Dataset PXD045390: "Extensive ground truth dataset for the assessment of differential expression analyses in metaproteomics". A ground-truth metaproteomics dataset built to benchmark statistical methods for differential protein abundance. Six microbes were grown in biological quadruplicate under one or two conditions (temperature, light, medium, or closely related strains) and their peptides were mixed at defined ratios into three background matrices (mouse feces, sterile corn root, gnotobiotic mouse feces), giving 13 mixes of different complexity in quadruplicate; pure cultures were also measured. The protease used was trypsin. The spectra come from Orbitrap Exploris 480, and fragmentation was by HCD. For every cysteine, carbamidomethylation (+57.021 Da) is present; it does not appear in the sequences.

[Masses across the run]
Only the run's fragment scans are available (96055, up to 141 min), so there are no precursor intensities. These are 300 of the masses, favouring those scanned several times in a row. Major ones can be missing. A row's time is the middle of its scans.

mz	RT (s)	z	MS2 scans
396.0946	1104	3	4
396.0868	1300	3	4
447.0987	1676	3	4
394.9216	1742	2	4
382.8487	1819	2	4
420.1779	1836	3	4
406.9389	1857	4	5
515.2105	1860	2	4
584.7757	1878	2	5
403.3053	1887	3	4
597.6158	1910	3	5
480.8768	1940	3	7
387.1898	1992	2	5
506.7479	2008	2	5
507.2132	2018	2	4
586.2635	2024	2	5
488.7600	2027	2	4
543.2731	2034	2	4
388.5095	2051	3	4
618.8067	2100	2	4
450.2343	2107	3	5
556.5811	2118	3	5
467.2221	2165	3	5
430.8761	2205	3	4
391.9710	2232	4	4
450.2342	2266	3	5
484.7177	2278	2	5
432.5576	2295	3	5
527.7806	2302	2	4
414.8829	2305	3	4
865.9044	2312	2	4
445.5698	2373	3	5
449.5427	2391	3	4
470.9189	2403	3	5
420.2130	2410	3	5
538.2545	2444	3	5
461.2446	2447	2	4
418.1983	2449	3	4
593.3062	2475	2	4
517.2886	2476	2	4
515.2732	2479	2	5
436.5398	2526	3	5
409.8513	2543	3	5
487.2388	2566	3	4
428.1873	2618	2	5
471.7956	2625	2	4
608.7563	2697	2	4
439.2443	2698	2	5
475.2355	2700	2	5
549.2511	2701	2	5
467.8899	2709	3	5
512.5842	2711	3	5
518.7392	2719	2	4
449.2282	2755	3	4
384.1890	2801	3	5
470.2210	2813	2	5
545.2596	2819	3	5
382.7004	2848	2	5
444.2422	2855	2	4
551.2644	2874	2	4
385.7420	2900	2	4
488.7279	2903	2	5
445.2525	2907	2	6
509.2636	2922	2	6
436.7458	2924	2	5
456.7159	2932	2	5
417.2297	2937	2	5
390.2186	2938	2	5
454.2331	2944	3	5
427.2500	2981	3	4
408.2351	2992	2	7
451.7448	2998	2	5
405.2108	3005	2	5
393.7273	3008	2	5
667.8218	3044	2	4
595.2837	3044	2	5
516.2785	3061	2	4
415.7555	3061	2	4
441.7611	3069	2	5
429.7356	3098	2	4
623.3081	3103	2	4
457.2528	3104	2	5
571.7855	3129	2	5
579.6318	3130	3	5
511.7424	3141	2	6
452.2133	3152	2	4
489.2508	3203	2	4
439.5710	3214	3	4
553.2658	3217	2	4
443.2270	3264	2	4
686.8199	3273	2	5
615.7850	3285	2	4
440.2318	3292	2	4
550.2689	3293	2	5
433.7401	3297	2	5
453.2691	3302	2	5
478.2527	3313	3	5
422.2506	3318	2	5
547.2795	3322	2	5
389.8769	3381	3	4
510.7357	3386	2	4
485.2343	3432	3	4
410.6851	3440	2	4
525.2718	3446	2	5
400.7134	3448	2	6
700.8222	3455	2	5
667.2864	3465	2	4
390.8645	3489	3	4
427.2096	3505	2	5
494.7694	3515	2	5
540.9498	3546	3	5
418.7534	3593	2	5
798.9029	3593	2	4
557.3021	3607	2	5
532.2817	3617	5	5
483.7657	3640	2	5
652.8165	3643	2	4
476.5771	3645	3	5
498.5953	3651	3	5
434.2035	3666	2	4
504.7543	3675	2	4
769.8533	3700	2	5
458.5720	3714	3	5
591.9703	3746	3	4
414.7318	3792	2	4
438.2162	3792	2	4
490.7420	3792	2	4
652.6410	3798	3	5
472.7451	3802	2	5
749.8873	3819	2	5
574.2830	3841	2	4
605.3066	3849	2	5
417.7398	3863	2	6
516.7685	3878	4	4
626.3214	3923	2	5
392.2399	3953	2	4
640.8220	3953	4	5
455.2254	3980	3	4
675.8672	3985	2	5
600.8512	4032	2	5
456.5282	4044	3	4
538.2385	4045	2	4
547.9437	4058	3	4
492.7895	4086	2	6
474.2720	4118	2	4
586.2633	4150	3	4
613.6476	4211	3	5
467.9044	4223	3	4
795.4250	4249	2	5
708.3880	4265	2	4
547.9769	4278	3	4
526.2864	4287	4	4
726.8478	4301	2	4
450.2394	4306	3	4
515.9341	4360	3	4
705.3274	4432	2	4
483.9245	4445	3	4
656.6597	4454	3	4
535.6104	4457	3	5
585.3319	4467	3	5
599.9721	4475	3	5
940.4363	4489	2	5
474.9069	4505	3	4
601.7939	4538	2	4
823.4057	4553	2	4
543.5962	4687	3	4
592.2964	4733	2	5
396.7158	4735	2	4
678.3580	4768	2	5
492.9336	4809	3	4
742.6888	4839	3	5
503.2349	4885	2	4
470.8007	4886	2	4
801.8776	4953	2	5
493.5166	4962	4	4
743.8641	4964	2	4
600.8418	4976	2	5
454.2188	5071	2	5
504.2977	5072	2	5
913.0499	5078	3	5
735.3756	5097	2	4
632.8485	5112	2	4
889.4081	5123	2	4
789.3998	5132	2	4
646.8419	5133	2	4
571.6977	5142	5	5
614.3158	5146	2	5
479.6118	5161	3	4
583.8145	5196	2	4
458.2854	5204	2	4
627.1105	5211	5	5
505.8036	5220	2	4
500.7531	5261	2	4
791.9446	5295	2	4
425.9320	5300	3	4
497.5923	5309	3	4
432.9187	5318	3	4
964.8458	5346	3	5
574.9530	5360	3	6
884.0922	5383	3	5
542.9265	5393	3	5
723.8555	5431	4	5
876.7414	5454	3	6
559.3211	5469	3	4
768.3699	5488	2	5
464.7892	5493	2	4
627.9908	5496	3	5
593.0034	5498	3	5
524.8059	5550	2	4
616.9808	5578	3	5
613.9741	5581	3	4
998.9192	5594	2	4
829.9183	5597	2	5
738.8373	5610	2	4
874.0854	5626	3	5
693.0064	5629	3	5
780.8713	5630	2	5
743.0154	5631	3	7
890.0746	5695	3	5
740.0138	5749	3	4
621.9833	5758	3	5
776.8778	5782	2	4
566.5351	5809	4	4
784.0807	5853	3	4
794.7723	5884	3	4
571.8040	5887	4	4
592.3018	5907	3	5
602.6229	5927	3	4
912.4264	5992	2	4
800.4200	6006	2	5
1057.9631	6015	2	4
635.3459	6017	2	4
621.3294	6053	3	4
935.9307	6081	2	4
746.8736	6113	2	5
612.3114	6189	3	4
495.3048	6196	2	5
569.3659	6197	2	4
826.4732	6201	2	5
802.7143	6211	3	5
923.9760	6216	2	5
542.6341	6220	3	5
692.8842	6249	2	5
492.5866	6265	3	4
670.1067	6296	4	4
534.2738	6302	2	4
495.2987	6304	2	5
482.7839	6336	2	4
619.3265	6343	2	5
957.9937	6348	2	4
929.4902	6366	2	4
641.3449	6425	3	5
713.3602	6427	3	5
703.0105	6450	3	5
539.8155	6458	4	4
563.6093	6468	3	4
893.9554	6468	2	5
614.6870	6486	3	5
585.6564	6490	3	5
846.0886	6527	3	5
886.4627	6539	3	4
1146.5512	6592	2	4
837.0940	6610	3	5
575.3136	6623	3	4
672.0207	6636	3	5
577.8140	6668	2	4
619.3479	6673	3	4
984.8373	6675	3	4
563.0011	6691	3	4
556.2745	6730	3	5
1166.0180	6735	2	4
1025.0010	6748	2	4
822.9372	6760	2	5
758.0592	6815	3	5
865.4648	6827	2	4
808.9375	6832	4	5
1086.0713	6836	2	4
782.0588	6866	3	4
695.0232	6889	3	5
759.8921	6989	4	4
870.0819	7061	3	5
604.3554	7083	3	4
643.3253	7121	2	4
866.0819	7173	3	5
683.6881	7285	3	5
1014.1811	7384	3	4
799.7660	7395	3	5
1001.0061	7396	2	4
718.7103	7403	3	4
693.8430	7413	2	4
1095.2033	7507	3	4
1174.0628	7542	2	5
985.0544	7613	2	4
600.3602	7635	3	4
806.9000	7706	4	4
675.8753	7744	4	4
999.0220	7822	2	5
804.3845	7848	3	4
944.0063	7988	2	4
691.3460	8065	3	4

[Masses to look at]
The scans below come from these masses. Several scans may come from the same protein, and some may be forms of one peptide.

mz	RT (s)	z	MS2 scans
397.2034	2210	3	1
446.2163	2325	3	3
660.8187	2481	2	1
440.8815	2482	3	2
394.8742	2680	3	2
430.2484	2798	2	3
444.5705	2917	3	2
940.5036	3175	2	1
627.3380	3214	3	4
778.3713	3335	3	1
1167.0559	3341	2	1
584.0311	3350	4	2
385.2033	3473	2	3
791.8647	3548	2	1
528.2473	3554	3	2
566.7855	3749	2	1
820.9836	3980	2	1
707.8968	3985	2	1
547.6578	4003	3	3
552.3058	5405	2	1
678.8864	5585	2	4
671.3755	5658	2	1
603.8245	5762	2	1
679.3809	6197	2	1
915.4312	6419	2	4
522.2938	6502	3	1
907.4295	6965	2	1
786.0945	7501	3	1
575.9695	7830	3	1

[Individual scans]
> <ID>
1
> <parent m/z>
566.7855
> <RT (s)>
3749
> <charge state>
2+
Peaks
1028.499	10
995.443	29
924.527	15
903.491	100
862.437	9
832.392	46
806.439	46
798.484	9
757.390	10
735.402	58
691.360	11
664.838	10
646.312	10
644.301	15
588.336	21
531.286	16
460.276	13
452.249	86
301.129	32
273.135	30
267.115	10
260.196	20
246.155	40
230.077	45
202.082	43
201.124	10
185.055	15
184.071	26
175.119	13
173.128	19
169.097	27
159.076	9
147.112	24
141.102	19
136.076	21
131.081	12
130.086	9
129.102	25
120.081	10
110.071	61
Assigned peaks: 147.11 is y1 +K | 260.20 is y2 +L | 460.28 is y4 +AE | 588.34 is y5 +Q | 735.40 is y6 +F | 806.44 is y7 +A | 903.49 is y8 +P | 452.25 is y8^2 | 230.08 is b2 +ND | 129.10 is y1-H2O | 130.09 is y1-NH3 | 202.08 is a2 | 141.10 is internal PA-CO | 169.10 is internal PA | 644.30 is internal PAFQAE | 120.08 is F immonium
Candidate: NDPAFQAELK [99%]
Protein: Tryptophan synthase beta chain (trpB, Q1MND6, Rhizobium johnstonii)

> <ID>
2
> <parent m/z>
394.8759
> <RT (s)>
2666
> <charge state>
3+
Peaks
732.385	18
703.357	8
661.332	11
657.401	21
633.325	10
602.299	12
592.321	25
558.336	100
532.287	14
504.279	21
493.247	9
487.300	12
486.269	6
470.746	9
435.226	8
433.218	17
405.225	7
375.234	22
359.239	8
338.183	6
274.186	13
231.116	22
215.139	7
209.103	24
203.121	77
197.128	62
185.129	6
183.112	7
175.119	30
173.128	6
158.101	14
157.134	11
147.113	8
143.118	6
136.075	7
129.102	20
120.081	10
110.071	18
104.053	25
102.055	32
Assigned peaks: 175.12 is y1 +R | 274.19 is y2 +V | 375.23 is y3 +T | 504.28 is y4 +E | 633.33 is y5 +E | 732.39 is y6 +V | 435.23 is y7^2 +H | 470.75 is y8^2 +A | 486.27 is y4-H2O | 433.22 is b4-H2O | 532.29 is b5-H2O | 661.33 is b6-H2O | 102.06 is a1 | 215.14 is a2 | 110.07 is H immonium
Candidate: ELAHVEETVR [99%]
Protein: Solute-binding component of ABC transporter (RL2377, Q1MGQ2, Rhizobium johnstonii)

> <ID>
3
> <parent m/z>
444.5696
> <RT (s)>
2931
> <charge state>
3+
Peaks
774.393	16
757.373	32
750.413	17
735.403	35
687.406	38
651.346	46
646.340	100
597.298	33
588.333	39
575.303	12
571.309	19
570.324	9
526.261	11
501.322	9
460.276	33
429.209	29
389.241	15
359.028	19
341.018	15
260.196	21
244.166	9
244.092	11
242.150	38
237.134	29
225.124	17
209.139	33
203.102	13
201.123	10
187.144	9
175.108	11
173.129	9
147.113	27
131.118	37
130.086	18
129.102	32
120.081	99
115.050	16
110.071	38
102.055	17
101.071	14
Compared with scan 1, the neutral mass is about 199.13 Da heavier. The peaks in common include that scan's y1, y2, y4, y5 and y6. Moved by the same mass: scan 1's b2 to 429.21 (b4 here).
Assigned peaks: 147.11 is y1 +K | 260.20 is y2 +L | 389.24 is y3 +E | 460.28 is y4 +A | 588.33 is y5 +Q | 735.40 is y6 +F | 429.21 is b4 | 526.26 is b5 +P | 597.30 is b6 +A | 129.10 is y1-H2O | 130.09 is y1-NH3 | 570.32 is y5-H2O | 571.31 is y5-NH3 | 101.07 is Q immonium | 102.06 is E immonium | 120.08 is F immonium
Candidate: AKNDPAFQAELK [99%]
Protein: Tryptophan synthase beta chain (trpB, Q1MND6, Rhizobium johnstonii)

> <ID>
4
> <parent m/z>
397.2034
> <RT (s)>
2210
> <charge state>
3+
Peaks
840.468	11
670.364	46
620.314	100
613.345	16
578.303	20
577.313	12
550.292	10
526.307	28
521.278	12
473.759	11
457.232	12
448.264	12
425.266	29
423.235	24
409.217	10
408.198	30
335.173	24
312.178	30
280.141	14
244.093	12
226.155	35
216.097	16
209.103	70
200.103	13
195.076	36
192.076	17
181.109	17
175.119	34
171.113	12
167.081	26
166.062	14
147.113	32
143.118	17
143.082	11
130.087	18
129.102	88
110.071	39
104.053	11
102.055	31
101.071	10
Assigned peaks: 175.12 is y1 +R | 409.22 is y3 +SF | 620.31 is y5 +PN | 423.24 is y7^2 +PK | 473.76 is y8^2 +T | 244.09 is b2 +NE | 216.10 is a2 | 102.06 is E immonium
Candidate: NETPKPNSFR [99%]
Protein: Tryptophan synthase beta chain (trpB, Q1MND6, Rhizobium johnstonii)

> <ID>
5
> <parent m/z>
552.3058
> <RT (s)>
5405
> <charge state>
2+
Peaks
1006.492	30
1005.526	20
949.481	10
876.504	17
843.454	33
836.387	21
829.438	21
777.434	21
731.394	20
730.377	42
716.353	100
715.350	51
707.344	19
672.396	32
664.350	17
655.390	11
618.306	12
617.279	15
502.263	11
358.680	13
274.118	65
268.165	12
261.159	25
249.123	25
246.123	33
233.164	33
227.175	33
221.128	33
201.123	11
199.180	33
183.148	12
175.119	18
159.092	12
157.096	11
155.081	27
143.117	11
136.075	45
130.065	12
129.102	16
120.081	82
Assigned peaks: 175.12 is y1 +R | 502.26 is y4 +EPT | 617.28 is y5 +D | 730.38 is y6 +L | 843.45 is y7 +I | 261.16 is b2 +FL | 731.39 is b6 | 233.16 is a2 | 120.08 is F immonium
Candidate: FLILDEPTR [99%]
Protein: Solute-binding component of ABC transporter (RL2377, Q1MGQ2, Rhizobium johnstonii)

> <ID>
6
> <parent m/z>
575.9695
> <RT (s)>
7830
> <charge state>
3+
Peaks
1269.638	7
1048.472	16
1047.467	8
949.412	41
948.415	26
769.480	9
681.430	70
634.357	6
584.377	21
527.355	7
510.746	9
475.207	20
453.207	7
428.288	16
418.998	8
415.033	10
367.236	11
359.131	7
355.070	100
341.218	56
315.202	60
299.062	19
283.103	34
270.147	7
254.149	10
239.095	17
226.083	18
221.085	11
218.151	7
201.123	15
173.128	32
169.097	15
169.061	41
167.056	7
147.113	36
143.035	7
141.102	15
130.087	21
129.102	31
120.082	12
Assigned peaks: nothing assigned
Candidate: not identified

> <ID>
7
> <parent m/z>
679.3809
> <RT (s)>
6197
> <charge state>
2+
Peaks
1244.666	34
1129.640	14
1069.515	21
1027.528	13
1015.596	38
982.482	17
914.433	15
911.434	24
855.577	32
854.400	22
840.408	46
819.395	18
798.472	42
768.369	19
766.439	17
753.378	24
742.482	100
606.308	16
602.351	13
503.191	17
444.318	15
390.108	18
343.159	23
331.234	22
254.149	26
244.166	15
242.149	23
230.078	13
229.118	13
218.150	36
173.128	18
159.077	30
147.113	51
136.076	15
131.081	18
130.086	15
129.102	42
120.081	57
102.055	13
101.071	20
Assigned peaks: 147.11 is y1 +K | 218.15 is y2 +A | 331.23 is y3 +L | 444.32 is y4 +L | 742.48 is y7 +GQI | 1015.60 is y9 +CI | 1129.64 is y10 +N | 1244.67 is y11 +N(+0.98) | 229.12 is b2 +IN(+0.98) | 343.16 is b3 +N | 503.19 is b4 +C | 914.43 is b8 | 1027.53 is b9 +L | 129.10 is y1-H2O | 130.09 is y1-NH3 | 230.08 is internal N(+0.98)N | 242.15 is internal QI | 390.11 is internal N(+0.98)NC | 101.07 is Q immonium
Candidate: IN(+0.98)NCIGQILLAK [99%]
Protein: Tryptophan synthase beta chain (trpB, Q1MND6, Rhizobium johnstonii)

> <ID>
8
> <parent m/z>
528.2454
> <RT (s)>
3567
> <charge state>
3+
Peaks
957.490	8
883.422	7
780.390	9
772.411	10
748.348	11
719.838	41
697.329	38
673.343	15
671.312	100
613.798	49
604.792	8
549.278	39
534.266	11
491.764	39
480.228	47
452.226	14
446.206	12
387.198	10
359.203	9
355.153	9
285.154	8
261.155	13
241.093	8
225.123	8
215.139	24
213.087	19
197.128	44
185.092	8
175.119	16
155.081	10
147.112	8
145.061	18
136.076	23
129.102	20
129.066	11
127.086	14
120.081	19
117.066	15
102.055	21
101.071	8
Assigned peaks: 175.12 is y1 +R | 452.23 is y4 +YGG | 491.76 is y9^2 | 549.28 is y10^2 +D | 613.80 is y11^2 +E | 671.31 is y12^2 +D | 719.84 is y13^2 +P | 480.23 is y13^3 | 748.35 is y14^2 +G | 145.06 is b2 +SG | 604.79 is y11-H2O^2 | 117.07 is a2 | 127.09 is internal GP-CO | 155.08 is internal GP | 185.09 is internal PD-CO | 213.09 is internal PD | 102.06 is E immonium | 120.08 is F immonium | 136.08 is Y immonium
Candidate: SGPDEDGRFGIYGGR [99%]
Protein: Tryptophan synthase beta chain (trpB, Q1MND6, Rhizobium johnstonii)

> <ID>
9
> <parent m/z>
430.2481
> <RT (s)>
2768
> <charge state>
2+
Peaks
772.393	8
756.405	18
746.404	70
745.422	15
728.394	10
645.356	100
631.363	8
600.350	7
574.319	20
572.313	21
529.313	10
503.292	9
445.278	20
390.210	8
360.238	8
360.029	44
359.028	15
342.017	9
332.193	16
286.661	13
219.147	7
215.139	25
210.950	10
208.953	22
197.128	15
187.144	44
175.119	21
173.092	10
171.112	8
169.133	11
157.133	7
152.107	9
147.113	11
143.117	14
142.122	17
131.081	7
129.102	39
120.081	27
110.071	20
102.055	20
Assigned peaks: 147.11 is y1 +K | 332.19 is y4 +GGA | 445.28 is y5 +L | 574.32 is y6 +E | 645.36 is y7 +A | 746.40 is y8 +T | 215.14 is b2 +LT | 129.10 is y1-H2O | 728.39 is y8-H2O | 197.13 is b2-H2O | 187.14 is a2 | 143.12 is internal LG-CO | 171.11 is internal LG | 173.09 is internal TA | 102.06 is E immonium
Candidate: LTAELGGAK [99%]
Protein: Tryptophan synthase beta chain (trpB, Q1MND6, Rhizobium johnstonii)

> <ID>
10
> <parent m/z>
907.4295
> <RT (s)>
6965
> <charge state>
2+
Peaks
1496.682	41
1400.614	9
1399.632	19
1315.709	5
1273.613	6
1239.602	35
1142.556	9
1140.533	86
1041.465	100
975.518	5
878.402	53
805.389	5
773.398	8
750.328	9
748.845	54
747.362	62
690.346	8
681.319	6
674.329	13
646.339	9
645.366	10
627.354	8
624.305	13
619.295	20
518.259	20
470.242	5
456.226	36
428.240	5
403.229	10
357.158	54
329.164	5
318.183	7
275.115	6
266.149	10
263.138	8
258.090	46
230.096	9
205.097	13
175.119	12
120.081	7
Assigned peaks: 175.12 is y1 +R | 403.23 is y3 +VE | 518.26 is y4 +D | 690.35 is y6 +AT | 747.36 is y7 +G | 878.40 is y8 +M | 1041.47 is y9 +Y | 1140.53 is y10 +V | 1239.60 is y11 +V | 1399.63 is y12 +C | 1496.68 is y13 +P | 748.85 is y13^2 | 805.39 is y14^2 +L | 205.10 is b2 +FG | 318.18 is b3 +L | 674.33 is b6 +PCV | 773.40 is b7 +V | 646.34 is a6 | 230.10 is internal PC-CO | 258.09 is internal PC | 263.14 is internal VY | 357.16 is internal PCV | 456.23 is internal PCVV | 470.24 is internal LPCV | 750.33 is internal PCVVYM | 120.08 is F immonium
Candidate: FGLPCVVYMGATDVER [99%]
Protein: Tryptophan synthase beta chain (trpB, Q1MND6, Rhizobium johnstonii)

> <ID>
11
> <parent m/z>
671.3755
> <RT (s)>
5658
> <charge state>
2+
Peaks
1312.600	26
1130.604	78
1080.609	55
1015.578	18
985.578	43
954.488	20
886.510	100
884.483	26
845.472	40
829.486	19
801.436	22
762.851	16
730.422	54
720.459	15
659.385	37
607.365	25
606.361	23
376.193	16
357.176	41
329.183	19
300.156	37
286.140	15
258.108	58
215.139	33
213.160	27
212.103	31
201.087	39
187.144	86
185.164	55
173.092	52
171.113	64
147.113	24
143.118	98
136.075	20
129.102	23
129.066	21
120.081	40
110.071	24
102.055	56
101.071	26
Assigned peaks: 376.19 is y4 | 659.39 is y7 +GLL | 730.42 is y8 +A | 829.49 is y9 +V | 886.51 is y10 +G | 985.58 is y11 +V | 129.07 is b2 +AG | 258.11 is b3 +E | 357.18 is b4 +V | 101.07 is a2 | 329.18 is a4 | 286.14 is internal GEV | 102.06 is E immonium
Candidate: AGEVVGVAGLLGSGR [99%]
Protein: Solute-binding component of ABC transporter (RL2377, Q1MGQ2, Rhizobium johnstonii)

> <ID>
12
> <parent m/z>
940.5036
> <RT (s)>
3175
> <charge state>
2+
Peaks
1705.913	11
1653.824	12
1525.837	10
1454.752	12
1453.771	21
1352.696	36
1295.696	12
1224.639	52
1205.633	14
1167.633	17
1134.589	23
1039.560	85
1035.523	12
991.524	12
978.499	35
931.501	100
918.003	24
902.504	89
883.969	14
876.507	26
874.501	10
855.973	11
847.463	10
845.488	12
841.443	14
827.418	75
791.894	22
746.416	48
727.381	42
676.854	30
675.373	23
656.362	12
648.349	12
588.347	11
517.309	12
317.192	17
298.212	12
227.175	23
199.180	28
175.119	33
Assigned peaks: 175.12 is y1 +R | 317.19 is y3 +AA | 517.31 is y5 +TV | 588.35 is y6 +A | 675.37 is y7 +S | 746.42 is y8 +A | 845.49 is y9 +V | 902.50 is y10 +G | 1039.56 is y11 +H | 1167.63 is y12 +Q | 1224.64 is y13 +G | 1295.70 is y14 +A | 648.35 is y14^2 | 1352.70 is y15 +G | 676.85 is y15^2 | 1453.77 is y16 +T | 727.38 is y16^2 | 791.89 is y17^2 +E | 1653.82 is y18 +A | 827.42 is y18^2 | 883.97 is y19^2 +I | 227.18 is b2 +II | 298.21 is b3 +A | 656.36 is b7 | 841.44 is b9 +GQ | 978.50 is b10 +H | 1035.52 is b11 +G | 1134.59 is b12 +V | 1205.63 is b13 +A | 1705.91 is b19 | 199.18 is a2 | 931.50 is parent-H2O^2
Candidate: IIAETGAGQHGVASATVAAR [99%]
Protein: Tryptophan synthase beta chain (trpB, Q1MND6, Rhizobium johnstonii)

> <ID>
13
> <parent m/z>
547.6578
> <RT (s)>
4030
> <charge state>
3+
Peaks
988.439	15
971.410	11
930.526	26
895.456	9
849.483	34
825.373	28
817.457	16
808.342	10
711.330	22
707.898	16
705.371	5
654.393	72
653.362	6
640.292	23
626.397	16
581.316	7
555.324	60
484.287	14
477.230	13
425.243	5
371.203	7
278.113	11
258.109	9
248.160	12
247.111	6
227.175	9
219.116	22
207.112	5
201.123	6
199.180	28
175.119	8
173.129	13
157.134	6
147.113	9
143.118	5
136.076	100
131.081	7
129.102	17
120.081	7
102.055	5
Assigned peaks: 147.11 is y1 +K | 930.53 is y10 | 707.90 is y15^2 | 227.18 is b2 +LL | 129.10 is y1-H2O | 201.12 is y4-NH3^2 | 199.18 is a2 | 102.06 is E immonium
Candidate: LLGAEVKPVTAGSGTLK [60%]
Protein: Tryptophan synthase beta chain (trpB, Q1MND6, Rhizobium johnstonii), if the peptide is right
Probable second peptide in the scan: RVDLAVYNAYNDTK, 3+, precursor 547.95. Ions: 248.16 is y2 | 371.20 is b3 | 477.23 is y4 | 484.29 is b4 | 555.32 is b5 | 640.29 is y5 | 654.39 is b6 | 711.33 is y6 | 817.46 is b7 | 825.37 is y7 | 988.44 is y8

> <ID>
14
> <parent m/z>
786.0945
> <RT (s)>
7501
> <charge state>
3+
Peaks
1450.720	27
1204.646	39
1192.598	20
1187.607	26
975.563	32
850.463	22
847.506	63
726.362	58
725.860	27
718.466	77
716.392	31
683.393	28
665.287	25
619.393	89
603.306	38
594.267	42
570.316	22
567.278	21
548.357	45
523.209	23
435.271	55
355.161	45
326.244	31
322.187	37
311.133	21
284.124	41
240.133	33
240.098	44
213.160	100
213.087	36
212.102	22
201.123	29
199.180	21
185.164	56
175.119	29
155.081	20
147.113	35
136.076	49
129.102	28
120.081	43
Assigned peaks: 175.12 is y1 +R | 322.19 is y2 +F | 435.27 is y3 +L | 548.36 is y4 +L | 619.39 is y5 +A | 718.47 is y6 +V | 847.51 is y7 +E | 975.56 is y8 +Q | 1204.65 is y10 +DN | 213.16 is b2 +VL | 326.24 is b3 +I | 683.39 is b6 +LDE | 1187.61 is y10-NH3 | 185.16 is a2 | 201.12 is internal SL | 120.08 is F immonium
Candidate: VLILDEPTASLDNQEVALLFR [99%]
Protein: Solute-binding component of ABC transporter (RL2377, Q1MGQ2, Rhizobium johnstonii)

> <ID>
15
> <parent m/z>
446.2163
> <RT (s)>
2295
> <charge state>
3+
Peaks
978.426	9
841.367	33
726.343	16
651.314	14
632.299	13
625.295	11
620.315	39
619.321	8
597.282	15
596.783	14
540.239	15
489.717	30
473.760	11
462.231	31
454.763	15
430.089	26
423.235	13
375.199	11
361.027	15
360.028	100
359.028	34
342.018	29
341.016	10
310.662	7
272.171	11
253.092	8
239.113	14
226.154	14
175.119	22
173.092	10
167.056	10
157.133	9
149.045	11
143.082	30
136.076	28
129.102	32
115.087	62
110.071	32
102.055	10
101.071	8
Against scan 4, this peptide measures about 147.04 Da heavier. Recurring here: scan 4's y1, y5, y7^2 and y8^2.
Assigned peaks: 175.12 is y1 +R | 620.32 is y5 | 310.66 is y5^2 | 423.24 is y7^2 +PK | 473.76 is y8^2 +T | 102.06 is E immonium
Candidate: M(+15.99)NETPKPNSFR [90%]
Protein: Tryptophan synthase beta chain (trpB, Q1MND6, Rhizobium johnstonii)
Probable second peptide in the scan: AALTHDTYSAER, 3+, precursor 445.55. Ions: 143.08 is b2 | 375.20 is y3 | 462.23 is y4 | 625.30 is y5 | 726.34 is y6 | 841.37 is y7 | 978.43 is y8

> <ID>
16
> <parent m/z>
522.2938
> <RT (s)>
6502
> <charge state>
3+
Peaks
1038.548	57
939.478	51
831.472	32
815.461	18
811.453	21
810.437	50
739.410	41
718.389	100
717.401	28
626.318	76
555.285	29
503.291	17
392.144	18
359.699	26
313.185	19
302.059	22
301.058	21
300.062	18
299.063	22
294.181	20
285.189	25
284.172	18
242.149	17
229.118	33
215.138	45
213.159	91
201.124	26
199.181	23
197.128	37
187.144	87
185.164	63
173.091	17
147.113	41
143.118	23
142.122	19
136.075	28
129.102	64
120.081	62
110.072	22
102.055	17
Assigned peaks: 147.11 is y1 +K | 284.17 is y2 +H | 555.29 is y5 +AAE | 626.32 is y6 +A | 739.41 is y7 +I | 810.44 is y8 +A | 939.48 is y9 +E | 1038.55 is y10 +V | 215.14 is b2 +IT | 129.10 is y1-H2O | 717.40 is y15-H2O^2 | 197.13 is b2-H2O | 187.14 is a2 | 173.09 is internal TA | 185.16 is internal IV-CO | 201.12 is internal VE-CO | 213.16 is internal IV | 229.12 is internal VE | 242.15 is internal AGI | 313.19 is internal AAGI | 102.06 is E immonium | 110.07 is H immonium
Candidate: ITAAGIVEAIAAAEHK [99%]
Protein: Solute-binding component of ABC transporter (RL2377, Q1MGQ2, Rhizobium johnstonii)

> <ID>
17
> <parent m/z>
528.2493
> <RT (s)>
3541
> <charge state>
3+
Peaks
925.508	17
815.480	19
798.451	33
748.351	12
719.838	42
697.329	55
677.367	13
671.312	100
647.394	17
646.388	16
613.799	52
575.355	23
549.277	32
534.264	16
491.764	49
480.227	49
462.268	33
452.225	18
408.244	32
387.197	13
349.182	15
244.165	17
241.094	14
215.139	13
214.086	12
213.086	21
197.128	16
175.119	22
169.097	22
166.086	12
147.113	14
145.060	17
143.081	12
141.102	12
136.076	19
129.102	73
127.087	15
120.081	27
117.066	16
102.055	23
Same precursor as scan 8 and at about the same time. The peaks in common include that scan's y4, y9^2, y10^2, y11^2, y12^2, y13^2, y13^3 and y14^2.
Assigned peaks: 175.12 is y1 +R | 452.23 is y4 +YGG | 925.51 is y8 | 491.76 is y9^2 +G | 549.28 is y10^2 +D | 613.80 is y11^2 +E | 671.31 is y12^2 +D | 719.84 is y13^2 +P | 480.23 is y13^3 | 748.35 is y14^2 +G | 145.06 is b2 +SG | 117.07 is a2 | 213.09 is internal PD | 102.06 is E immonium | 120.08 is F immonium | 136.08 is Y immonium
Candidate: SGPDEDGRFGIYGGR [99%]
Protein: Tryptophan synthase beta chain (trpB, Q1MND6, Rhizobium johnstonii)

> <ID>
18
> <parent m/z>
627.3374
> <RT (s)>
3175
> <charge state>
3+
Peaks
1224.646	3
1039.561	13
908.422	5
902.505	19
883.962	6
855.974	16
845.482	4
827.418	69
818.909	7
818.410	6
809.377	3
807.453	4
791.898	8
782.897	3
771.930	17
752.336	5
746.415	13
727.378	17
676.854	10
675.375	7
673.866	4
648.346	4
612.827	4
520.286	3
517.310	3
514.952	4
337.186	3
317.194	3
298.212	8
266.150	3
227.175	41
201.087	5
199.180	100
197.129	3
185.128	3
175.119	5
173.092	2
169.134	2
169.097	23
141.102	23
The same neutral mass as scan 12, in a different charge state and at about the same time. Shared peaks include that scan's y11, y13, y14^2, y15^2, y16^2, y17^2, y18^2 and y19^2.
Assigned peaks: 175.12 is y1 +R | 317.19 is y3 +AA | 517.31 is y5 +TV | 675.38 is y7 +SA | 746.42 is y8 +A | 845.48 is y9 +V | 902.51 is y10 +G | 1039.56 is y11 +H | 520.29 is y11^2 | 1224.65 is y13 +GQ | 612.83 is y13^2 | 648.35 is y14^2 +A | 676.85 is y15^2 +G | 727.38 is y16^2 +T | 791.90 is y17^2 +E | 827.42 is y18^2 +A | 883.96 is y19^2 +I | 227.18 is b2 +II | 298.21 is b3 +A | 782.90 is y17-H2O^2 | 818.41 is y18-H2O^2 | 818.91 is y18-NH3^2 | 199.18 is a2 | 173.09 is internal AT | 185.13 is internal IA | 201.09 is internal AE
Candidate: IIAETGAGQHGVASATVAAR [99%]
Protein: Tryptophan synthase beta chain (trpB, Q1MND6, Rhizobium johnstonii)

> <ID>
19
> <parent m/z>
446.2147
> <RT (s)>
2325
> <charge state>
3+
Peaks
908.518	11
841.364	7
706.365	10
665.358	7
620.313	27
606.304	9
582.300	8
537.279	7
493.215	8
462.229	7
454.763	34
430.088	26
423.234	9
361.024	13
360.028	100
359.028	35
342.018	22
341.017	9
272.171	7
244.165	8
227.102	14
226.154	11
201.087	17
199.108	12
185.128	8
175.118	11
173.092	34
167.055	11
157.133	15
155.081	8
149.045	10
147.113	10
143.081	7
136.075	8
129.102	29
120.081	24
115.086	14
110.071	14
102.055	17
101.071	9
Same precursor as scan 15. Recurring here: that scan's y1, y5 and y7^2.
Assigned peaks: 175.12 is y1 +R | 620.31 is y5 | 423.23 is y7^2 +PK | 102.06 is E immonium | 120.08 is F immonium
Candidate: M(+15.99)NETPKPNSFR [90%]
Protein: Tryptophan synthase beta chain (trpB, Q1MND6, Rhizobium johnstonii)

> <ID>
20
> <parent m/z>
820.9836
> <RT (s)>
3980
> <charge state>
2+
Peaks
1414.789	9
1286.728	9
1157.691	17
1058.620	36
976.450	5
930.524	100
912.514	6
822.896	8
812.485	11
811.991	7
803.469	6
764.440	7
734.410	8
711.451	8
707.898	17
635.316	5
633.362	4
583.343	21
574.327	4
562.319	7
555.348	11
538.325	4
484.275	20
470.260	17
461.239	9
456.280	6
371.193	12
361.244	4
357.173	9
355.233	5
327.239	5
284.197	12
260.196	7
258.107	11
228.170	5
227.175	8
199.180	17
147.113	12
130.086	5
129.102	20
Assigned peaks: 147.11 is y1 +K | 260.20 is y2 +L | 361.24 is y3 +T | 562.32 is y6 +GSG | 633.36 is y7 +A | 734.41 is y8 +T | 930.52 is y10 +PV | 1058.62 is y11 +K | 1157.69 is y12 +V | 1286.73 is y13 +E | 1414.79 is y15 +GA | 707.90 is y15^2 | 764.44 is y16^2 +L | 227.18 is b2 +LL | 284.20 is b3 +G | 355.23 is b4 +A | 484.28 is b5 +E | 583.34 is b6 +V | 129.10 is y1-H2O | 130.09 is y1-NH3 | 912.51 is y10-H2O | 199.18 is a2 | 327.24 is a4 | 456.28 is a5 | 555.35 is a6 | 228.17 is internal VK | 258.11 is internal GAE | 371.19 is internal LGAE
Candidate: LLGAEVKPVTAGSGTLK [99%]
Protein: Tryptophan synthase beta chain (trpB, Q1MND6, Rhizobium johnstonii)

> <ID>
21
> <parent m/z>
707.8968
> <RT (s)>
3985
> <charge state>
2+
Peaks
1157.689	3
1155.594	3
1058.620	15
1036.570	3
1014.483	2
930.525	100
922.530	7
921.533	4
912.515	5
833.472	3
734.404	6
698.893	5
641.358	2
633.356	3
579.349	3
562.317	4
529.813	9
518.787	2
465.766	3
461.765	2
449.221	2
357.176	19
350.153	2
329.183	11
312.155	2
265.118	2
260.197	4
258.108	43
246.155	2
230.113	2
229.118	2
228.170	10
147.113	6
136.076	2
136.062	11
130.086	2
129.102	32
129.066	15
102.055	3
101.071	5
Compared with scan 20, the neutral mass is about 226.17 Da lighter. The peaks in common include that scan's y1, y2, y6, y7, y8, y10, y11 and y12. Moved by the same mass: scan 20's b5 to 258.11 (b3 here), b6 to 357.18 (b4 here).
Assigned peaks: 147.11 is y1 +K | 260.20 is y2 +L | 562.32 is y6 | 633.36 is y7 +A | 734.40 is y8 +T | 833.47 is y9 +V | 930.53 is y10 +P | 465.77 is y10^2 | 1058.62 is y11 +K | 529.81 is y11^2 | 1157.69 is y12 +V | 579.35 is y12^2 | 129.07 is b2 +GA | 258.11 is b3 +E | 357.18 is b4 +V | 1155.59 is b13 | 129.10 is y1-H2O | 130.09 is y1-NH3 | 912.52 is y10-H2O | 101.07 is a2 | 230.11 is a3 | 329.18 is a4 | 698.89 is parent-H2O^2 | 228.17 is internal VK | 229.12 is internal EV | 102.06 is E immonium
Candidate: GAEVKPVTAGSGTLK [99%]
Protein: Tryptophan synthase beta chain (trpB, Q1MND6, Rhizobium johnstonii)

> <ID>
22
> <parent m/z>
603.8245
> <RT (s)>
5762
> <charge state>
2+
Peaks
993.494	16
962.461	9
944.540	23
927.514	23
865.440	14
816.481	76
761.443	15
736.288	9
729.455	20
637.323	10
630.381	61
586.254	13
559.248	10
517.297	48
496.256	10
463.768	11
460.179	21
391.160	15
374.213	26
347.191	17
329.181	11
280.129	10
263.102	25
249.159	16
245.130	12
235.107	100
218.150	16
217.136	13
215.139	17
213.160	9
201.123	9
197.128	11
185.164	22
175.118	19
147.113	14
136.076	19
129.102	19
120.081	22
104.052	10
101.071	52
Assigned peaks: 147.11 is y1 +K | 218.15 is y2 +A | 347.19 is y3 +E | 517.30 is y5 +GI | 630.38 is y6 +I | 729.46 is y7 +V | 816.48 is y8 +S | 944.54 is y9 +Q | 263.10 is b2 +DF | 391.16 is b3 +Q | 129.10 is y1-H2O | 201.12 is y2-NH3 | 329.18 is y3-H2O | 927.51 is y9-NH3 | 463.77 is y9-H2O^2 | 460.18 is b4-H2O | 559.25 is b5-H2O | 235.11 is a2 | 185.16 is internal VI-CO | 213.16 is internal VI | 101.07 is Q immonium | 120.08 is F immonium
Candidate: DFQSVIGIEAK [99%]
Protein: Tryptophan synthase beta chain (trpB, Q1MND6, Rhizobium johnstonii)

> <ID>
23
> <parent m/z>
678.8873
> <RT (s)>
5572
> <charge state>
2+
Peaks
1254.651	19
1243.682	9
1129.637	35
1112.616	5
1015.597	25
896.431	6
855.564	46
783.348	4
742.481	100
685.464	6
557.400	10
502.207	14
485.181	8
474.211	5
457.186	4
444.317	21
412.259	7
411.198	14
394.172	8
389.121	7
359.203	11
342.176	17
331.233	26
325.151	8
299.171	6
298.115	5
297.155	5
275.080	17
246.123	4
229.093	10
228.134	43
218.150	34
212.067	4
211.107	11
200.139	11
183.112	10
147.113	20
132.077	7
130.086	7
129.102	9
Relative to scan 7, this peptide measures about 0.99 Da lighter. The peaks in common include that scan's y1, y2, y3, y4, y7, y9 and y10. Moved by the same mass: scan 7's b2 to 228.13, b3 to 342.18, b4 to 502.21, y11 to 1243.68.
Assigned peaks: 147.11 is y1 +K | 218.15 is y2 +A | 331.23 is y3 +L | 444.32 is y4 +L | 557.40 is y5 +I | 685.46 is y6 +Q | 742.48 is y7 +G | 855.56 is y8 +I | 1015.60 is y9 +C | 1129.64 is y10 +N | 1243.68 is y11 +N | 228.13 is b2 +IN | 342.18 is b3 +N | 502.21 is b4 +C | 129.10 is y1-H2O | 130.09 is y1-NH3 | 1112.62 is y10-NH3 | 211.11 is b2-NH3 | 325.15 is b3-NH3 | 485.18 is b4-NH3 | 783.35 is b7-NH3 | 896.43 is b8-NH3 | 200.14 is a2 | 474.21 is a4 | 229.09 is internal NN | 275.08 is internal NC | 299.17 is internal IGQ | 389.12 is internal NNC
Candidate: INNCIGQILLAK [99%]
Protein: Tryptophan synthase beta chain (trpB, Q1MND6, Rhizobium johnstonii)

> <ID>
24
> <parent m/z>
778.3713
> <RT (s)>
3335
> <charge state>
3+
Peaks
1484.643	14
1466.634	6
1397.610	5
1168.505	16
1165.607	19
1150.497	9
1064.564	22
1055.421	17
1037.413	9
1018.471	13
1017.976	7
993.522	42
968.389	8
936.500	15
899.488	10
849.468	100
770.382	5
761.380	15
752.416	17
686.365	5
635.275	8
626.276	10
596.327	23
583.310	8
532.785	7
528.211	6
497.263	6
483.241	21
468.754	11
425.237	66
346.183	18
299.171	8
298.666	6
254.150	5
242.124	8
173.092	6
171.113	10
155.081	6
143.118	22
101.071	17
Assigned peaks: 346.18 is y3 +GNR | 483.24 is y4 +H | 242.12 is y4^2 | 596.33 is y5 +L | 298.67 is y5^2 | 752.42 is y7 +GV | 849.47 is y8 +P | 425.24 is y8^2 | 936.50 is y9 +S | 468.75 is y9^2 | 993.52 is y10 +G | 497.26 is y10^2 | 1064.56 is y11 +A | 532.79 is y11^2 | 1165.61 is y12 +T | 583.31 is y12^2 | 1017.98 is y20^2 | 171.11 is b2 +GL | 299.17 is b3 +Q | 968.39 is b9 | 1055.42 is b10 +S | 528.21 is b10^2 | 1168.51 is b11 +I | 635.28 is b12^2 +T | 1397.61 is b14 +AG | 1484.64 is b15 +S | 1037.41 is b10-H2O | 1150.50 is b11-H2O | 626.28 is b12-H2O^2 | 1466.63 is b15-H2O | 143.12 is a2 | 155.08 is internal PG | 173.09 is internal TA | 254.15 is internal PGV | 101.07 is Q immonium | 1018.47 is y20^2 isotope
Candidate: GLQGDEHCASITAGSPGVLHGNR [99%]
Protein: Tryptophan synthase beta chain (trpB, Q1MND6, Rhizobium johnstonii)

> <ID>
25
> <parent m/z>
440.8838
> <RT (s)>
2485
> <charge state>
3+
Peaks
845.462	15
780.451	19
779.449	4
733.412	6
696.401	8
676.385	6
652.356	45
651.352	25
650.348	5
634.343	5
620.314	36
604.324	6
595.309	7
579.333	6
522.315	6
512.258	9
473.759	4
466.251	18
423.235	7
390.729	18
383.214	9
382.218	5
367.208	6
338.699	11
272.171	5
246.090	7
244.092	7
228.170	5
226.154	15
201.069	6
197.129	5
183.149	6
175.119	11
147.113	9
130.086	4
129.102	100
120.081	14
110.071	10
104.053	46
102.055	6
Against scan 19, this peptide measures about 15.99 Da lighter. The peaks in common include that scan's y1, y5 and y7^2.
Assigned peaks: 175.12 is y1 +R | 620.31 is y5 | 845.46 is y7 +PK | 423.24 is y7^2 | 473.76 is y8^2 +T | 246.09 is b2 +MN | 102.06 is E immonium | 104.05 is M immonium | 120.08 is F immonium
Candidate: MNETPKPNSFR [99%]
Protein: Tryptophan synthase beta chain (trpB, Q1MND6, Rhizobium johnstonii)
Probable second peptide in the scan: FGPIGHPR, 2+, precursor 440.74. Ions: 272.17 is y2 | 466.25 is y4 | 579.33 is y5 | 676.39 is y6 | 733.41 is y7

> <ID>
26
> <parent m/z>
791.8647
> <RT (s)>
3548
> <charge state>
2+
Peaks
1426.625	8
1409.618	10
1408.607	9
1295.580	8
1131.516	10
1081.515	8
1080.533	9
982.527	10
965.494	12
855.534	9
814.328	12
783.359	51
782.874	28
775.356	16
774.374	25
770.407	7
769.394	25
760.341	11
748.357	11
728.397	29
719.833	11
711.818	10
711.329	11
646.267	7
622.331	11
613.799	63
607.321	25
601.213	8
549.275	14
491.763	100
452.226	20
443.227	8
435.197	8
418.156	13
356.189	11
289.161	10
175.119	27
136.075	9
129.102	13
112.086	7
The same neutral mass as scan 8, in a different charge state and at about the same time. Recurring here: that scan's y1, y4, y9^2, y10^2, y11^2, y13^2 and y14^2.
Assigned peaks: 175.12 is y1 +R | 289.16 is y3 +GG | 452.23 is y4 +Y | 622.33 is y6 +GI | 769.39 is y7 +F | 982.53 is y9 +GR | 491.76 is y9^2 | 549.28 is y10^2 +D | 613.80 is y11^2 +E | 719.83 is y13^2 +PD | 748.36 is y14^2 +G | 601.21 is b6 | 814.33 is b8 +GR | 1131.52 is b11 +FGI | 1408.61 is b14 +YGG | 435.20 is y4-NH3 | 965.49 is y9-NH3 | 1080.53 is y10-NH3 | 711.33 is y13-NH3^2 | 782.87 is parent-H2O^2 | 783.36 is parent-NH3^2 | 112.09 is R-NH3 immonium | 136.08 is Y immonium | 1409.62 is b14 isotope
Candidate: SGPDEDGRFGIYGGR [99%]
Protein: Tryptophan synthase beta chain (trpB, Q1MND6, Rhizobium johnstonii)

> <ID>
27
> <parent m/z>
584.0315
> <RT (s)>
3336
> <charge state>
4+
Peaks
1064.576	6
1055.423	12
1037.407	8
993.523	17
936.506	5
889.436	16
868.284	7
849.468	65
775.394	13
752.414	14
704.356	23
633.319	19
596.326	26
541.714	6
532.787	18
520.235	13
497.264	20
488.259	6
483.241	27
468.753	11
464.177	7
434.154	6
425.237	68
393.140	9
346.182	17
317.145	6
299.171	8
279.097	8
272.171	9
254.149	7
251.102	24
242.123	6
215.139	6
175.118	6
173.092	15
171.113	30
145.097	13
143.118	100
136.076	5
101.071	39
The same neutral mass as scan 24, in a different charge state and at about the same time. Shared peaks include scan 24's y7, y8, y8^2, y9, y9^2, y10, y10^2 and y11^2.
Assigned peaks: 175.12 is y1 +R | 346.18 is y3 +GN | 483.24 is y4 +H | 242.12 is y4^2 | 596.33 is y5 +L | 752.41 is y7 +GV | 849.47 is y8 +P | 425.24 is y8^2 | 936.51 is y9 +S | 468.75 is y9^2 | 993.52 is y10 +G | 497.26 is y10^2 | 532.79 is y11^2 +A | 171.11 is b2 +GL | 299.17 is b3 +Q | 1055.42 is b10 | 488.26 is y10-H2O^2 | 1037.41 is b10-H2O | 143.12 is a2 | 145.10 is internal TA-CO | 173.09 is internal TA | 215.14 is internal IT | 254.15 is internal PGV | 317.15 is internal TAGS | 101.07 is Q immonium
Candidate: GLQGDEHCASITAGSPGVLHGNR [99%]
Protein: Tryptophan synthase beta chain (trpB, Q1MND6, Rhizobium johnstonii)
Probable second peptide in the scan: DYNAALSEER, 2+, precursor 584.27. Ions: 279.10 is b2 | 393.14 is b3 | 464.18 is b4 | 520.24 is y4 | 633.32 is y5 | 704.36 is y6 | 775.39 is y7 | 889.44 is y8

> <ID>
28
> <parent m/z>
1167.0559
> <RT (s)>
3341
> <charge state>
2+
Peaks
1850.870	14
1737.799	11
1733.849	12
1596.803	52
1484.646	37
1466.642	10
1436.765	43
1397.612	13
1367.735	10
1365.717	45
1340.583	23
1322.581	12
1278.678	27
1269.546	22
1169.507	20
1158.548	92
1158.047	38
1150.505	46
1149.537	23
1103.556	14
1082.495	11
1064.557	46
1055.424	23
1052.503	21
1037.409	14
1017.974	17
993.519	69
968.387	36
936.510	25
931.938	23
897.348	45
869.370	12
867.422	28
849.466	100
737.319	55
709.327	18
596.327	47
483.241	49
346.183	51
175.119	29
Same neutral mass as scan 27, at another charge and at about the same time. Shared peaks include that scan's b10, y1, y3, y4, y5, y8, y9 and y10.
Assigned peaks: 175.12 is y1 +R | 346.18 is y3 +GN | 483.24 is y4 +H | 596.33 is y5 +L | 849.47 is y8 +PGV | 936.51 is y9 +S | 993.52 is y10 +G | 1064.56 is y11 +A | 1278.68 is y13 +IT | 1365.72 is y14 +S | 1436.77 is y15 +A | 1596.80 is y16 +C | 1733.85 is y17 +H | 867.42 is y17^2 | 931.94 is y18^2 +E | 1017.97 is y20^2 +GD | 737.32 is b7 | 897.35 is b8 +C | 968.39 is b9 +A | 1055.42 is b10 +S | 1269.55 is b12 +IT | 1340.58 is b13 +A | 1397.61 is b14 +G | 1484.65 is b15 +S | 1737.80 is b18 +PGV | 1850.87 is b19 +L | 1037.41 is b10-H2O | 1150.51 is b11-H2O | 1322.58 is b13-H2O | 1466.64 is b15-H2O | 709.33 is a7 | 1158.05 is parent-H2O^2 | 1158.55 is parent-NH3^2
Candidate: GLQGDEHCASITAGSPGVLHGNR [99%]
Protein: Tryptophan synthase beta chain (trpB, Q1MND6, Rhizobium johnstonii)

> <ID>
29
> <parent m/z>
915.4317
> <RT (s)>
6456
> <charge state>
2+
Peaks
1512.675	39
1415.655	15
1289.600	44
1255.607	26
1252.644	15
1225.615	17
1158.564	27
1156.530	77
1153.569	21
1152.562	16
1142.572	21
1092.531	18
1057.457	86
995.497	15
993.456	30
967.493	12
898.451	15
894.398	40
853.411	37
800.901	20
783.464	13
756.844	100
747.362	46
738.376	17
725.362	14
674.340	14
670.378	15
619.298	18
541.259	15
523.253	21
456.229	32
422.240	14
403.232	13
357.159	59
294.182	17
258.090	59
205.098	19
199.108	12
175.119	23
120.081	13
Compared with scan 10, this peptide measures about 16.00 Da heavier. Recurring here: scan 10's b2, b6, y1, y3 and y7. Moved by the same mass: that scan's y8 to 894.40, y9 to 1057.46, y10 to 1156.53, y11 to 1255.61, y12 to 1415.66.
Assigned peaks: 175.12 is y1 +R | 403.23 is y3 +VE | 619.30 is y5 +TD | 747.36 is y7 +GA | 894.40 is y8 +M(+15.99) | 1057.46 is y9 +Y | 1156.53 is y10 +V | 1255.61 is y11 +V | 1415.66 is y12 +C | 1512.68 is y13 +P | 756.84 is y13^2 | 205.10 is b2 +FG | 674.34 is b6 | 1092.53 is y10-CH4SO | 258.09 is internal PC | 357.16 is internal PCV | 456.23 is internal PCVV | 120.08 is F immonium
Candidate: FGLPCVVYM(+15.99)GATDVER [99%]
Protein: Tryptophan synthase beta chain (trpB, Q1MND6, Rhizobium johnstonii)

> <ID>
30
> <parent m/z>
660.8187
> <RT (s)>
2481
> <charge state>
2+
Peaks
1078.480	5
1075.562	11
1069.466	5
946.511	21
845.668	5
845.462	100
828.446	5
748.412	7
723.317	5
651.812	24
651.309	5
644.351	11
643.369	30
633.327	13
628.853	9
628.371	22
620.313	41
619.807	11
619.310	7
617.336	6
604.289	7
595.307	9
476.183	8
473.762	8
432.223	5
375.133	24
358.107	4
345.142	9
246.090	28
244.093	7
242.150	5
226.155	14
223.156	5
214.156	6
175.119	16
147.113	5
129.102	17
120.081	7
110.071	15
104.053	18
The same neutral mass as scan 25, in a different charge state and at about the same time. The peaks in common include scan 25's b2, y1, y5, y7 and y8^2.
Assigned peaks: 175.12 is y1 +R | 620.31 is y5 | 748.41 is y6 +K | 845.46 is y7 +P | 946.51 is y8 +T | 473.76 is y8^2 | 1075.56 is y9 +E | 595.31 is y10^2 +N | 246.09 is b2 +MN | 375.13 is b3 +E | 476.18 is b4 +T | 828.45 is y7-NH3 | 358.11 is b3-NH3 | 651.81 is parent-H2O^2 | 226.16 is internal PK | 244.09 is internal NE | 345.14 is internal NET | 104.05 is M immonium | 120.08 is F immonium
Candidate: MNETPKPNSFR [99%]
Protein: Tryptophan synthase beta chain (trpB, Q1MND6, Rhizobium johnstonii)

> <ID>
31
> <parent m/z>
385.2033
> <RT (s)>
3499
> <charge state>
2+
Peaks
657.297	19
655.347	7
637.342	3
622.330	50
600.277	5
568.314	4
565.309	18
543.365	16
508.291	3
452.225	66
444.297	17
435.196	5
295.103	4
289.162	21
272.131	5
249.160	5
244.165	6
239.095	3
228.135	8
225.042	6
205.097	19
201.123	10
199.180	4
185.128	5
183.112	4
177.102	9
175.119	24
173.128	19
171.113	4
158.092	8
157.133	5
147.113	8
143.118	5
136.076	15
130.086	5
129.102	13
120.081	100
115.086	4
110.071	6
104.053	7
Against scan 26, this peptide measures about 813.32 Da lighter. Shared peaks include scan 26's y1, y3, y4 and y6.
Assigned peaks: 175.12 is y1 +R | 289.16 is y3 +GG | 452.23 is y4 +Y | 565.31 is y5 +I | 622.33 is y6 +G | 205.10 is b2 +FG | 158.09 is y1-NH3 | 435.20 is y4-NH3 | 177.10 is a2 | 143.12 is internal GI-CO | 171.11 is internal GI | 120.08 is F immonium | 136.08 is Y immonium
Candidate: FGIYGGR [98%]
Protein: Tryptophan synthase beta chain (trpB, Q1MND6, Rhizobium johnstonii)

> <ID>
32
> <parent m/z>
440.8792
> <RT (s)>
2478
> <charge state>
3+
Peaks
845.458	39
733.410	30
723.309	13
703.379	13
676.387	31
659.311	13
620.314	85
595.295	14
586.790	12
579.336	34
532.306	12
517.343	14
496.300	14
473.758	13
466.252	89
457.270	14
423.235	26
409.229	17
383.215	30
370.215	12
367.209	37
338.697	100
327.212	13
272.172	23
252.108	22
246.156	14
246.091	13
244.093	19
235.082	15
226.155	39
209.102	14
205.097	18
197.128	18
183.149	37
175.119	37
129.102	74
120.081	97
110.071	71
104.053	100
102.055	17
The same neutral mass as scan 30, in a different charge state and at about the same time. Shared peaks include scan 30's b2, y1, y5, y7, y8^2 and y10^2.
Assigned peaks: 175.12 is y1 +R | 620.31 is y5 | 845.46 is y7 +PK | 423.24 is y7^2 | 473.76 is y8^2 +T | 595.30 is y10^2 +NE | 246.09 is b2 +MN | 586.79 is y10-NH3^2 | 102.06 is E immonium | 104.05 is M immonium | 120.08 is F immonium
Candidate: MNETPKPNSFR [90%]
Protein: Tryptophan synthase beta chain (trpB, Q1MND6, Rhizobium johnstonii)
Probable second peptide in the scan: FGPIGHPR, 2+, precursor 440.74. Ions: 205.10 is b2 | 272.17 is y2 | 409.23 is y3 | 466.25 is y4 | 579.34 is y5 | 676.39 is y6 | 733.41 is y7

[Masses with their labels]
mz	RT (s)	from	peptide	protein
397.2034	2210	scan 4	NETPKPNSFR	trpB
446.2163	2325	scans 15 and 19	M(+15.99)NETPKPNSFR	trpB
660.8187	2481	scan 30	MNETPKPNSFR	trpB
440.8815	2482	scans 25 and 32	MNETPKPNSFR	trpB
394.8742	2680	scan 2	ELAHVEETVR	Solute-binding component of ABC transporter (Q1MGQ2)
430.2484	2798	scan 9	LTAELGGAK	trpB
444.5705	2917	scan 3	AKNDPAFQAELK	trpB
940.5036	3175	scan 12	IIAETGAGQHGVASATVAAR	trpB
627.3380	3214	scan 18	IIAETGAGQHGVASATVAAR	trpB
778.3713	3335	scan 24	GLQGDEHCASITAGSPGVLHGNR	trpB
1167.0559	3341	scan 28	GLQGDEHCASITAGSPGVLHGNR	trpB
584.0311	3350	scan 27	GLQGDEHCASITAGSPGVLHGNR	trpB
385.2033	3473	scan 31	FGIYGGR	trpB
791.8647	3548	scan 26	SGPDEDGRFGIYGGR	trpB
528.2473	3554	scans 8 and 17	SGPDEDGRFGIYGGR	trpB
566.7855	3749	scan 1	NDPAFQAELK	trpB
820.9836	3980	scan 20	LLGAEVKPVTAGSGTLK	trpB
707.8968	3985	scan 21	GAEVKPVTAGSGTLK	trpB
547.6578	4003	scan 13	LLGAEVKPVTAGSGTLK (uncertain)	trpB, if the peptide is right
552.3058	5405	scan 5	FLILDEPTR	Solute-binding component of ABC transporter (Q1MGQ2)
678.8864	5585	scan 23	INNCIGQILLAK	trpB
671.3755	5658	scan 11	AGEVVGVAGLLGSGR	Solute-binding component of ABC transporter (Q1MGQ2)
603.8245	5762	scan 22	DFQSVIGIEAK	trpB
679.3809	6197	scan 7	IN(+0.98)NCIGQILLAK	trpB
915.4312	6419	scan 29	FGLPCVVYM(+15.99)GATDVER	trpB
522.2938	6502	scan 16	ITAAGIVEAIAAAEHK	Solute-binding component of ABC transporter (Q1MGQ2)
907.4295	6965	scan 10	FGLPCVVYMGATDVER	trpB
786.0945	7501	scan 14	VLILDEPTASLDNQEVALLFR	Solute-binding component of ABC transporter (Q1MGQ2)
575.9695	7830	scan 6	unassigned	-

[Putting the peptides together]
- Scans 1, 3, 4, 7, 8, 9, 10, 12, 15, 17, 18, 19, 20, 21, 22, 23, 24, 25, 26, 27, 28, 29, 30, 31 and 32: 14 peptides of Tryptophan synthase beta chain (trpB, Q1MND6, Rhizobium johnstonii). These scans cover residues 1-26, 46-57, 76-84, 100-111, 118-153, 163-179, 215-225 and 273-295 of its 406 residues. Scan 13 may belong here too.
- Scans 2, 5, 11, 14 and 16: 5 peptides of Solute-binding component of ABC transporter (RL2377, Q1MGQ2, Rhizobium johnstonii). These scans cover residues 165-185, 244-253, 284-298, 422-430 and 488-503 of its 507 residues.